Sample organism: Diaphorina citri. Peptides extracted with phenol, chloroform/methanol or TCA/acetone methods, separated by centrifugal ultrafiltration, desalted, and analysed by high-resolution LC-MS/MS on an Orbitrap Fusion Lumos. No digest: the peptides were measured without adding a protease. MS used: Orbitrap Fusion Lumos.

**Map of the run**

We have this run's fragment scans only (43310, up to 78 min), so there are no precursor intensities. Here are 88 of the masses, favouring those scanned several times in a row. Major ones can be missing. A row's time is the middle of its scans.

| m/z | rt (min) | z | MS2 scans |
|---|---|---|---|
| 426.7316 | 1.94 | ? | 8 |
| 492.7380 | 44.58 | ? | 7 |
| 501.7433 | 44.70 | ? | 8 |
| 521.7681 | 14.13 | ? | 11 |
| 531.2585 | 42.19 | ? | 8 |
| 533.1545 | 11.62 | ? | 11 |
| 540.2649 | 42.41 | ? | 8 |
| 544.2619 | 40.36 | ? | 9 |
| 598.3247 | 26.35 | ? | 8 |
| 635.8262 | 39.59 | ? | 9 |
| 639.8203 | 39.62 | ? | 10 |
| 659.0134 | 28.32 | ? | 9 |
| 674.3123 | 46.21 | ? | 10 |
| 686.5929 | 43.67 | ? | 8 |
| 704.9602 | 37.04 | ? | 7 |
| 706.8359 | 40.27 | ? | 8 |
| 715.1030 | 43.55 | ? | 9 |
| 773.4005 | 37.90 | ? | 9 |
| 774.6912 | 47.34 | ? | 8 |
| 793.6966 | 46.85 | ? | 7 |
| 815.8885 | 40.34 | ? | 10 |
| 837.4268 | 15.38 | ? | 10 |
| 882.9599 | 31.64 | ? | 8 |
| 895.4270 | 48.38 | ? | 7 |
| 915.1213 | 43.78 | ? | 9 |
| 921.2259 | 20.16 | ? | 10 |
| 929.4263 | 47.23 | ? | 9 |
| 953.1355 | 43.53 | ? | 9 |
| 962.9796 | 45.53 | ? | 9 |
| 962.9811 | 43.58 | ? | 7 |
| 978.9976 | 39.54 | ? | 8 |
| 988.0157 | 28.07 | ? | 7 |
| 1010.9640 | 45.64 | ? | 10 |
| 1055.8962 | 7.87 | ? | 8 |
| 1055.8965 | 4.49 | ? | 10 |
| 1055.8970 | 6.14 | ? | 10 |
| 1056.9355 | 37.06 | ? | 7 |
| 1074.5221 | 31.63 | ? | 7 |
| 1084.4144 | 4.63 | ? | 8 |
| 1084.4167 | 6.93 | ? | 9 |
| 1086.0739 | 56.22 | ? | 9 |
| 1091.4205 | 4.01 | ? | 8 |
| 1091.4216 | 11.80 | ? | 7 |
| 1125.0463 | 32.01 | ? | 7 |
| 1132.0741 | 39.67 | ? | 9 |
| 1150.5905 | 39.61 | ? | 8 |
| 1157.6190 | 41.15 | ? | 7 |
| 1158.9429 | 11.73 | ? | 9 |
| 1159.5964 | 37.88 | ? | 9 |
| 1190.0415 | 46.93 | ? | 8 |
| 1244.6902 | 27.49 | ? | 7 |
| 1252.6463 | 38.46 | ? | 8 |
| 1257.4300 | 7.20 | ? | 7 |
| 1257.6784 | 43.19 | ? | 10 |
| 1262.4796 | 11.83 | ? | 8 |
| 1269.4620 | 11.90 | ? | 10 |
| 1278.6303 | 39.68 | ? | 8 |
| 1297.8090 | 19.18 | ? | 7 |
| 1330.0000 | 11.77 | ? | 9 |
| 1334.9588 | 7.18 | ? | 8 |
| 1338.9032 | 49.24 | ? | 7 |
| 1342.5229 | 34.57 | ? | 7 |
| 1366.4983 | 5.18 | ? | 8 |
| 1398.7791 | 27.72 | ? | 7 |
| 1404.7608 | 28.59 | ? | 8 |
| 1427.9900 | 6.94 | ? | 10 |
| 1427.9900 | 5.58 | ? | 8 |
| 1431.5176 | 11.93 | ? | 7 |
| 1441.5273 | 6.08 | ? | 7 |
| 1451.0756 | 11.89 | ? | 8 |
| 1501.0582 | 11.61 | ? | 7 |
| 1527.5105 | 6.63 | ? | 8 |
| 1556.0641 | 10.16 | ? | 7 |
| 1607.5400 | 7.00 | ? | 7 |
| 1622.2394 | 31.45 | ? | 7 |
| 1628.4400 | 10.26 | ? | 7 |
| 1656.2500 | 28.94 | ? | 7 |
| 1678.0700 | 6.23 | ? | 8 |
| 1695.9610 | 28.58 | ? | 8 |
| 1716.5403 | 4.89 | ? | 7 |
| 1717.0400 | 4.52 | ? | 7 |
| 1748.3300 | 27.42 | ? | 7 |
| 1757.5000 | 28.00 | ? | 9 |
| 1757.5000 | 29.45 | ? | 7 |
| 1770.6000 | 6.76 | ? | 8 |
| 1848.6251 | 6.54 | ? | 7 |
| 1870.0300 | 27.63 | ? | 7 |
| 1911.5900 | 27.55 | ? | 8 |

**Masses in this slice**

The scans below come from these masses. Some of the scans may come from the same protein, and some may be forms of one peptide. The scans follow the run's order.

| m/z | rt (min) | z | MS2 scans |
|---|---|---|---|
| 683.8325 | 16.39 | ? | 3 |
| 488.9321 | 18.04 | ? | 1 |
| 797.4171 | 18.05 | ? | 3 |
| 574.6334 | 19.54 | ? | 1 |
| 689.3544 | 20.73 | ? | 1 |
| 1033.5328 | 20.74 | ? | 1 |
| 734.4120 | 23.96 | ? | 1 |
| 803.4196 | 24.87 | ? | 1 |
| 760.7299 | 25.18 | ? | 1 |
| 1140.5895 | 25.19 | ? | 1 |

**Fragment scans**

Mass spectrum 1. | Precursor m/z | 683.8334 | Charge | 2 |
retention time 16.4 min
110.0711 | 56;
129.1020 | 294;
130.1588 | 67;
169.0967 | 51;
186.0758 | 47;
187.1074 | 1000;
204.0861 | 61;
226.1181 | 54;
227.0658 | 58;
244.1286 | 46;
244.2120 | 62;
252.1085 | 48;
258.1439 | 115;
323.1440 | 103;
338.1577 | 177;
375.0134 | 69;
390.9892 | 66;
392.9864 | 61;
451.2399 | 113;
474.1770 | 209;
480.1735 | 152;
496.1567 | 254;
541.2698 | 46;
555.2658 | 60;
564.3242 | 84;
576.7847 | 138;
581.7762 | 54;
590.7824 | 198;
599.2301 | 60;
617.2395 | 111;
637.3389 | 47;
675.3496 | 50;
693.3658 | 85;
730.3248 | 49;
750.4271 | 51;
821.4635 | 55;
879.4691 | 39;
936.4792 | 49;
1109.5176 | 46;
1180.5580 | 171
Top hit: [+42.0106]-SDDKELKGGHAPA
Confidence: probable
Source protein: Death-associated protein 1 (LOC103518836, A0A1S3DJB6)
Peaks accounted for:
- 110.07: immonium H
- 169.10: y2-H2O
- 187.11: y2
- 227.07: b2-H2O
- 244.13: int DK
- 252.11: int GGH
- 258.14: y3
- 323.14: int GGHA
- 555.27: b10++
- 581.78: b11-H2O++
- 590.78: b11++
- 599.23: b5-H2O
- 617.24: b5
- 637.34: y7
- 730.32: b6
- 750.43: y8
- 879.47: y9
- 1109.52: b10
- 1180.56: b11

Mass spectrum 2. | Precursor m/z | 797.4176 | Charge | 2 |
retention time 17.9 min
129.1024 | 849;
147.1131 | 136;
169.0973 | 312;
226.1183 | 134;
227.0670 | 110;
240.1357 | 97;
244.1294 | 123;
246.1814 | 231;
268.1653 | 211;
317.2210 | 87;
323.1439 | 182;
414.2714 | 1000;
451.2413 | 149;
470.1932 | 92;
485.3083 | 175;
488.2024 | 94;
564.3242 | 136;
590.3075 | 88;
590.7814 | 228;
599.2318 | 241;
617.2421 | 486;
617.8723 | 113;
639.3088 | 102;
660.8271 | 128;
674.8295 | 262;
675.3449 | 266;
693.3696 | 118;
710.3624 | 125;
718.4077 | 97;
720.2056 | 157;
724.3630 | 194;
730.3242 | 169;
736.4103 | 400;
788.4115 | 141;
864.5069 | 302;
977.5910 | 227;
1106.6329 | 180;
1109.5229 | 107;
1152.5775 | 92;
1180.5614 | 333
Against scan 1, the neutral mass is about 227.17 Da heavier. Recurring here: scan 1's b5, b6, b10, b11 and b11++. Shifted by that mass: that scan's y2 to 414.27 (y4 here), y3 to 485.31 (y5 here), y7 to 864.51 (y9 here), y8 to 977.59 (y10 here), y9 to 1106.63 (y11 here).
Top hit: [+42.0106]-SDDKELKGGHAPAVK
Confidence: secure
Source protein: Death-associated protein 1 (LOC103518836, A0A1S3DJB6)
Peaks accounted for:
- 129.10: y1-H2O
- 147.11: y1
- 169.10: int AP
- 227.07: b2-H2O
- 240.14: int APA
- 244.13: int DK
- 246.18: y2
- 268.17: int PAV
- 317.22: y3
- 323.14: int GGHA
- 414.27: y4
- 470.19: b4-H2O
- 485.31: y5
- 488.20: b4
- 590.78: b11++
- 599.23: b5-H2O
- 617.24: b5
- 617.87: y12++
- 639.31: b12++
- 674.83: b13++
- 724.36: b14++
- 730.32: b6
- 736.41: y8
- 788.41: parent-H2O++
- 864.51: y9
- 977.59: y10
- 1106.63: y11
- 1109.52: b10
- 1180.56: b11

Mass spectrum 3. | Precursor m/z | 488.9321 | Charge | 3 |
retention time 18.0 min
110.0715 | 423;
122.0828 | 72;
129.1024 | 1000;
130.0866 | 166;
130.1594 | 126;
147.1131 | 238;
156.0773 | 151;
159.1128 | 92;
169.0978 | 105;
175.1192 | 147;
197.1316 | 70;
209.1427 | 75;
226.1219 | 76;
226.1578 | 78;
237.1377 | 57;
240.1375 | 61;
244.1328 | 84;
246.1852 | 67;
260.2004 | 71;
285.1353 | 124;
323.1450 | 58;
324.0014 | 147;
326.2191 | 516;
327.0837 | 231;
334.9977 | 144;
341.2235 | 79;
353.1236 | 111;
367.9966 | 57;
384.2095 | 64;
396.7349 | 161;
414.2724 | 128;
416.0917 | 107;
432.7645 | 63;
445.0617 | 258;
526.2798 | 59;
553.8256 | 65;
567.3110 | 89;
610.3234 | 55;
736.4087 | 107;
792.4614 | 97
Relative to scan 2, this peptide measures about 129.05 Da lighter. Recurring here: that scan's y1, y2, y4 and y8.
Top hit: DDKELKGGHAPAVK
Confidence: secure
Source protein: Death-associated protein 1 (LOC103518836, A0A1S3DJB6)
Peaks accounted for:
- 110.07: immonium H
- 129.10: y1-H2O
- 130.09: y1-NH3
- 147.11: y1
- 159.11: y3++
- 240.14: int APA
- 246.19: y2
- 323.15: int GGHA
- 414.27: y4
- 432.76: y9++
- 553.83: y11++
- 736.41: y8

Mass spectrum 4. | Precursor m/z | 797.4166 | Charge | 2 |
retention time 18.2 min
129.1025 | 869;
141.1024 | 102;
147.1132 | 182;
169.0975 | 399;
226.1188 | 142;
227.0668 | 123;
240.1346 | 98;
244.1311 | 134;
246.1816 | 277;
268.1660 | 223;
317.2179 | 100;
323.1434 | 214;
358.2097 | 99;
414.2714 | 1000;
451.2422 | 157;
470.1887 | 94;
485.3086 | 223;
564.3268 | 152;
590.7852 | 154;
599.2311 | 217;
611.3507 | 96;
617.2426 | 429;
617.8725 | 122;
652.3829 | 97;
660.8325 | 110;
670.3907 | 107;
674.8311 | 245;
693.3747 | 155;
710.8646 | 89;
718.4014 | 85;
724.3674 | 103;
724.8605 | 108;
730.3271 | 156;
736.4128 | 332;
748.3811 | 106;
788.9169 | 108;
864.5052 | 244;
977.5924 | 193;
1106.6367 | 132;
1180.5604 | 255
Same precursor as scan 2 and at about the same time. The peaks in common include that scan's y3, y4, y5, y8, y9, y10, y11 and y12++.
Top hit: [+42.0106]-SDDKELKGGHAPAVK
Confidence: secure
Source protein: Death-associated protein 1 (LOC103518836, A0A1S3DJB6)
Peaks accounted for:
- 129.10: y1-H2O
- 141.10: int AP-CO
- 147.11: y1
- 169.10: int AP
- 227.07: b2-H2O
- 240.13: int APA
- 244.13: int DK
- 246.18: y2
- 268.17: int PAV
- 317.22: y3
- 414.27: y4
- 470.19: b4-H2O
- 485.31: y5
- 590.79: b11++
- 599.23: b5-H2O
- 617.24: b5
- 617.87: y12++
- 674.83: b13++
- 724.37: b14++
- 730.33: b6
- 736.41: y8
- 864.51: y9
- 977.59: y10
- 1106.64: y11
- 1180.56: b11

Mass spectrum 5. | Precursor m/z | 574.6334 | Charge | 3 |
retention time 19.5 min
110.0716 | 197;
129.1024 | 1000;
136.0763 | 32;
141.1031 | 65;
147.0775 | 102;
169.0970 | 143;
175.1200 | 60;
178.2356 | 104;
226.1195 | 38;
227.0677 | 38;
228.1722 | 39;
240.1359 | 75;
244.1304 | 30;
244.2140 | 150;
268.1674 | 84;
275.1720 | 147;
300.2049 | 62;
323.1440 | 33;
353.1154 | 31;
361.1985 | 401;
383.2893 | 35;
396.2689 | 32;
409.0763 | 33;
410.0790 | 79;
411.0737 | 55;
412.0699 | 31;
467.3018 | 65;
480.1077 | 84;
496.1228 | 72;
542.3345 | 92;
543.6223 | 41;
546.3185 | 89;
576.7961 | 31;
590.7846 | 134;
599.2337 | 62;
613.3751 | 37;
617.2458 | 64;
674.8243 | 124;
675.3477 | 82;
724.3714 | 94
Relative to scan 2, the neutral mass is about 128.06 Da heavier. Recurring here: scan 2's b5, b11++, b13++ and b14++. Moved by the same mass: scan 2's y1 to 275.17 (y3 here), y4 to 542.33 (y6 here), y5 to 613.38 (y7 here).
Top hit: [+42.0106]-SDDKELKGGHAPAVKAG
Confidence: probable
Source protein: Death-associated protein 1 (LOC103518836, A0A1S3DJB6)
Peaks accounted for:
- 110.07: immonium H
- 147.08: y2
- 227.07: b2-H2O
- 240.14: int APA
- 268.17: int PAV
- 275.17: y3
- 467.30: int PAVKA
- 542.33: y6
- 590.78: b11++
- 599.23: b5-H2O
- 613.38: y7
- 617.25: b5
- 674.82: b13++
- 724.37: b14++

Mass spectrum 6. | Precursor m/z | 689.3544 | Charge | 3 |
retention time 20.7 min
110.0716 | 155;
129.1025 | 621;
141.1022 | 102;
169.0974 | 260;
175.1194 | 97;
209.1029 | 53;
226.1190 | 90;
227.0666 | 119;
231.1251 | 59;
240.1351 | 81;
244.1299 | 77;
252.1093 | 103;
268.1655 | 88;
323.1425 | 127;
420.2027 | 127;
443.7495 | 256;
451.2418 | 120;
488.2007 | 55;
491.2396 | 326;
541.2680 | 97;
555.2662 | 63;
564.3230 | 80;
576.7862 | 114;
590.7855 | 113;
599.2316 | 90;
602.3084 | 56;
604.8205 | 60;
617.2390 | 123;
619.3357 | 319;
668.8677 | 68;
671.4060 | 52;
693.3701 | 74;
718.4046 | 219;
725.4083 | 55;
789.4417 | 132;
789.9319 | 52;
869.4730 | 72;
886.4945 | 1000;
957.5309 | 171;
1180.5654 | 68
Against scan 5, the neutral mass is about 344.16 Da heavier. Shared peaks include that scan's b5 and b11++. Shifted by that mass: scan 5's y2 to 491.24 (y5 here), y3 to 619.34 (y6 here), y6 to 886.49 (y9 here), y7 to 957.53 (y10 here).
Top hit: [+42.0106]-SDDKELKGGHAPAVKAGGMR
Confidence: secure
Source protein: Death-associated protein 1 (LOC103518836, A0A1S3DJB6)
Peaks accounted for:
- 110.07: immonium H
- 141.10: int AP-CO
- 169.10: int AP
- 175.12: y1
- 209.10: int HA
- 227.07: b2-H2O
- 240.14: int APA
- 244.13: int DK
- 252.11: int GGH
- 268.17: int PAV
- 420.20: y4
- 443.75: y9++
- 488.20: b4
- 491.24: y5
- 555.27: b10++
- 590.79: b11++
- 599.23: b5-H2O
- 602.31: y6-NH3
- 604.82: y13++
- 617.24: b5
- 619.34: y6
- 668.87: y14++
- 718.40: y7
- 725.41: y15++
- 789.44: y8
- 789.93: y16++
- 869.47: y9-NH3
- 886.49: y9
- 957.53: y10
- 1180.57: b11

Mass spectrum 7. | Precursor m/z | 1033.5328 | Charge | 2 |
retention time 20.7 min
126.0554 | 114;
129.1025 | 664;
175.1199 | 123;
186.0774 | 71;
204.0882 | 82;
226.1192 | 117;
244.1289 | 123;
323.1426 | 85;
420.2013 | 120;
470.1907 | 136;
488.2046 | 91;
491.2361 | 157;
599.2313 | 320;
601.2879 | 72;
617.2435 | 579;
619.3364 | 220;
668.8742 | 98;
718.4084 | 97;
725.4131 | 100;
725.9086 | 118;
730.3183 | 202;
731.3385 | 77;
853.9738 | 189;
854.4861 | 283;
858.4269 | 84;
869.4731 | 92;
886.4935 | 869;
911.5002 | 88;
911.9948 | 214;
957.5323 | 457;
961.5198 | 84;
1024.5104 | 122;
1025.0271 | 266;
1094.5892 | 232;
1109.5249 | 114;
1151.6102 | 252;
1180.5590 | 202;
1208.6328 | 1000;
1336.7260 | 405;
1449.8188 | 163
Same neutral mass as scan 6, at another charge and at about the same time. Shared peaks include scan 6's y4, y5, y6, y7, y9, y10, y14++ and y15++.
Top hit: [+42.0106]-SDDKELKGGHAPAVKAGGMR
Confidence: secure
Source protein: Death-associated protein 1 (LOC103518836, A0A1S3DJB6)
Peaks accounted for:
- 175.12: y1
- 244.13: int DK
- 420.20: y4
- 470.19: b4-H2O
- 488.20: b4
- 491.24: y5
- 599.23: b5-H2O
- 617.24: b5
- 619.34: y6
- 668.87: y14++
- 718.41: y7
- 725.41: y15++
- 725.91: y15++ isotope
- 730.32: b6
- 853.97: y17++
- 858.43: b7
- 869.47: y9-NH3
- 886.49: y9
- 911.50: y18++
- 957.53: y10
- 1024.51: parent-H2O++
- 1025.03: parent-NH3++
- 1094.59: y11
- 1109.52: b10
- 1151.61: y12
- 1180.56: b11
- 1208.63: y13
- 1336.73: y14
- 1449.82: y15

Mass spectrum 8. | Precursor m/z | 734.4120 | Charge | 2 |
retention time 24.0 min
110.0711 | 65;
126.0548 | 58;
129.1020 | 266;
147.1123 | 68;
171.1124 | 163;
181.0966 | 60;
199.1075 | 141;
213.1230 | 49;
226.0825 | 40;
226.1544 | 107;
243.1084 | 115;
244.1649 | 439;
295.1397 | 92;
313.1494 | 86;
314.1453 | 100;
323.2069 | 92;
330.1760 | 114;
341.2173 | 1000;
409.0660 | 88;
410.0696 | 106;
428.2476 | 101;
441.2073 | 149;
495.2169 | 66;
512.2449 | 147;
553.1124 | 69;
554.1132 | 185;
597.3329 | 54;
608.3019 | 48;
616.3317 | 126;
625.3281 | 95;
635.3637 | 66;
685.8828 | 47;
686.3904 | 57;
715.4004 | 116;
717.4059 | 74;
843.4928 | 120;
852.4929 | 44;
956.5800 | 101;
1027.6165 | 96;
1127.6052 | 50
Top hit: PTNQALKVSTSPPK
Confidence: secure
Source protein: Death-associated protein 1 (LOC103518836, A0A1S3DJB6)
Peaks accounted for:
- 129.10: y1-H2O
- 147.11: y1
- 171.11: a2
- 181.10: b2-H2O
- 199.11: b2
- 226.15: y2-H2O
- 243.11: int NQ
- 244.16: y2
- 295.14: b3-H2O
- 313.15: b3
- 314.15: int NQA
- 323.21: y3-H2O
- 341.22: y3
- 428.25: y4
- 441.21: b4
- 495.22: b5-NH3
- 512.24: b5
- 597.33: a6
- 608.30: b6-NH3
- 616.33: y6
- 625.33: b6
- 635.36: y12++
- 685.88: y13++
- 686.39: y13++ isotope
- 715.40: y7
- 843.49: y8
- 852.49: b8
- 956.58: y9
- 1027.62: y10
- 1127.61: b11

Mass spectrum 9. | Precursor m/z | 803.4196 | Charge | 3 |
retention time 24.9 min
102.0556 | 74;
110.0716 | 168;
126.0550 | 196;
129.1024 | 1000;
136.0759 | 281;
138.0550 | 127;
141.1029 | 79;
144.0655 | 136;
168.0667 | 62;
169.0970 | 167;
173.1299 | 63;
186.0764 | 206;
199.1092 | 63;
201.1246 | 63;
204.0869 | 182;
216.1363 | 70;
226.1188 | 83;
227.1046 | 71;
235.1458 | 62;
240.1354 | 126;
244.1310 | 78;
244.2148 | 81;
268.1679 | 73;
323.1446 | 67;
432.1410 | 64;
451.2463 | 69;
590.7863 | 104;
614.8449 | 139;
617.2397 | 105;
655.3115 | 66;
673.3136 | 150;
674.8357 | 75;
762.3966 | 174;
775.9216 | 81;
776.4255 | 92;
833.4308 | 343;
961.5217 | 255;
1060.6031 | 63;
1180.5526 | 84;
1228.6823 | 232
Compared with scan 7, this peptide measures about 342.19 Da heavier. The peaks in common include that scan's b5 and b11. Shifted by that mass: scan 7's y4 to 762.40 (y7 here), y5 to 833.43 (y8 here), y6 to 961.52 (y9 here), y7 to 1060.60 (y10 here), y9 to 1228.68 (y12 here).
Top hit: [+42.0106]-SDDKELKGGHAPAVKAGGMRITQ
Confidence: probable
Source protein: Death-associated protein 1 (LOC103518836, A0A1S3DJB6)
Peaks accounted for:
- 102.06: a1
- 110.07: immonium H
- 240.14: int APA
- 268.17: int PAV
- 323.14: int GGHA
- 590.79: b11++
- 614.84: y12++
- 617.24: b5
- 674.84: b13++
- 762.40: y7
- 775.92: y16++
- 776.43: y16++ isotope
- 833.43: y8
- 961.52: y9
- 1060.60: y10
- 1180.55: b11
- 1228.68: y12

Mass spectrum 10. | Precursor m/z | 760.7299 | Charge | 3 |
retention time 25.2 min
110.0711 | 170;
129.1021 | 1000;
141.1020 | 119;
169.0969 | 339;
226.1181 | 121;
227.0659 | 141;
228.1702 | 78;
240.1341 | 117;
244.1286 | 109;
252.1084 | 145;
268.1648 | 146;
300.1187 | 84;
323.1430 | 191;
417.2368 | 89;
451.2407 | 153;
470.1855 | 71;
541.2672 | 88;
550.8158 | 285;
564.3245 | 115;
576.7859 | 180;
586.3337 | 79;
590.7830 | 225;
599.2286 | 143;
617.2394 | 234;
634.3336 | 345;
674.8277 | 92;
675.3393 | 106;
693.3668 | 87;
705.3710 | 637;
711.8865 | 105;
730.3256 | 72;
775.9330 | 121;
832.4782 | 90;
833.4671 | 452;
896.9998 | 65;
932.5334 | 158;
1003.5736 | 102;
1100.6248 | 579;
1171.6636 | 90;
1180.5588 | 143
Compared with scan 9, the neutral mass is about 128.07 Da lighter. The peaks in common include scan 9's b5, b11, b11++ and b13++. Shifted by that mass: scan 9's y7 to 634.33 (y6 here), y8 to 705.37 (y7 here), y9 to 833.47 (y8 here), y10 to 932.53 (y9 here), y12 to 1100.62 (y11 here).
Top hit: [+42.0106]-SDDKELKGGHAPAVKAGGMRIT
Confidence: secure
Source protein: Death-associated protein 1 (LOC103518836, A0A1S3DJB6)
Peaks accounted for:
- 110.07: immonium H
- 141.10: int AP-CO
- 169.10: int AP
- 227.07: b2-H2O
- 228.17: int VK
- 240.13: int APA
- 244.13: int DK
- 252.11: int GGH
- 268.16: int PAV
- 300.12: b5-H2O++
- 417.24: y8++
- 470.19: b4-H2O
- 550.82: y11++
- 586.33: y12++
- 590.78: b11++
- 599.23: b5-H2O
- 617.24: b5
- 634.33: y6
- 674.83: b13++
- 705.37: y7
- 711.89: y15++
- 730.33: b6
- 775.93: y16++
- 832.48: y17++
- 833.47: y8
- 897.00: y18++
- 932.53: y9
- 1003.57: y10
- 1100.62: y11
- 1171.66: y12
- 1180.56: b11

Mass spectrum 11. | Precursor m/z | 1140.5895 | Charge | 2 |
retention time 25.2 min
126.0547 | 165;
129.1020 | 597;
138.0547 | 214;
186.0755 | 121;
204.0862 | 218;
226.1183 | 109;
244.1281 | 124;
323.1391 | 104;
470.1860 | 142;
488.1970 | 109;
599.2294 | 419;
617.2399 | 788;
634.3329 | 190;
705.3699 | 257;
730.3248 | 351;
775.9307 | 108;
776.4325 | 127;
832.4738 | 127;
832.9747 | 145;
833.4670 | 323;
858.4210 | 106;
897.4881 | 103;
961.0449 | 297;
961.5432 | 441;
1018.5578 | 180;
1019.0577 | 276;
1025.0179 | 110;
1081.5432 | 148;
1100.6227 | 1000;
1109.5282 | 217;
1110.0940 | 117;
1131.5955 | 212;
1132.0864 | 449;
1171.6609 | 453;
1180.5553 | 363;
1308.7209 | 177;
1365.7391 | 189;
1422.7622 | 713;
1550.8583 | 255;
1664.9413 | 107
The same neutral mass as scan 10, in a different charge state and at about the same time. Shared peaks include that scan's b11, y6, y7, y8, y11, y12, y16++ and y17++.
Top hit: [+42.0106]-SDDKELKGGHAPAVKAGGMRIT
Confidence: secure
Source protein: Death-associated protein 1 (LOC103518836, A0A1S3DJB6)
Peaks accounted for:
- 244.13: int DK
- 470.19: b4-H2O
- 488.20: b4
- 599.23: b5-H2O
- 617.24: b5
- 634.33: y6
- 705.37: y7
- 730.32: b6
- 775.93: y16++
- 776.43: y16++ isotope
- 832.47: y17++
- 832.97: y17++ isotope
- 833.47: y8
- 858.42: b7
- 961.04: y19++
- 961.54: y19++ isotope
- 1018.56: y20++
- 1019.06: y20++ isotope
- 1100.62: y11
- 1109.53: b10
- 1131.60: parent-H2O++
- 1132.09: parent-NH3++
- 1171.66: y12
- 1180.56: b11
- 1308.72: y13
- 1365.74: y14
- 1422.76: y15
- 1550.86: y16

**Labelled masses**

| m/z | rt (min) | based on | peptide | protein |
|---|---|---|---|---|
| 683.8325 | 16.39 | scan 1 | [+42.0106]-SDDKELKGGHAPA | Death-associated protein 1 (A0A1S3DJB6) |
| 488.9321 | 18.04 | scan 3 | DDKELKGGHAPAVK | Death-associated protein 1 (A0A1S3DJB6) |
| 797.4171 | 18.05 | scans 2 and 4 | [+42.0106]-SDDKELKGGHAPAVK | Death-associated protein 1 (A0A1S3DJB6) |
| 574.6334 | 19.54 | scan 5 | [+42.0106]-SDDKELKGGHAPAVKAG | Death-associated protein 1 (A0A1S3DJB6) |
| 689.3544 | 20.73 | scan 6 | [+42.0106]-SDDKELKGGHAPAVKAGGMR | Death-associated protein 1 (A0A1S3DJB6) |
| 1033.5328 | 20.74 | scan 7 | [+42.0106]-SDDKELKGGHAPAVKAGGMR | Death-associated protein 1 (A0A1S3DJB6) |
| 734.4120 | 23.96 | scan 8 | PTNQALKVSTSPPK | Death-associated protein 1 (A0A1S3DJB6) |
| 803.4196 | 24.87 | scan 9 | [+42.0106]-SDDKELKGGHAPAVKAGGMRITQ | Death-associated protein 1 (A0A1S3DJB6) |
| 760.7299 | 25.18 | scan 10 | [+42.0106]-SDDKELKGGHAPAVKAGGMRIT | Death-associated protein 1 (A0A1S3DJB6) |
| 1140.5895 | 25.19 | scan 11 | [+42.0106]-SDDKELKGGHAPAVKAGGMRIT | Death-associated protein 1 (A0A1S3DJB6) |

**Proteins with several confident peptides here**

- Scans 1, 2, 3, 4, 5, 6, 7, 8, 9, 10 and 11: 8 peptides of Death-associated protein 1 (LOC103518836, A0A1S3DJB6). These scans cover residues 2-24 and 39-52 of its 99 residues.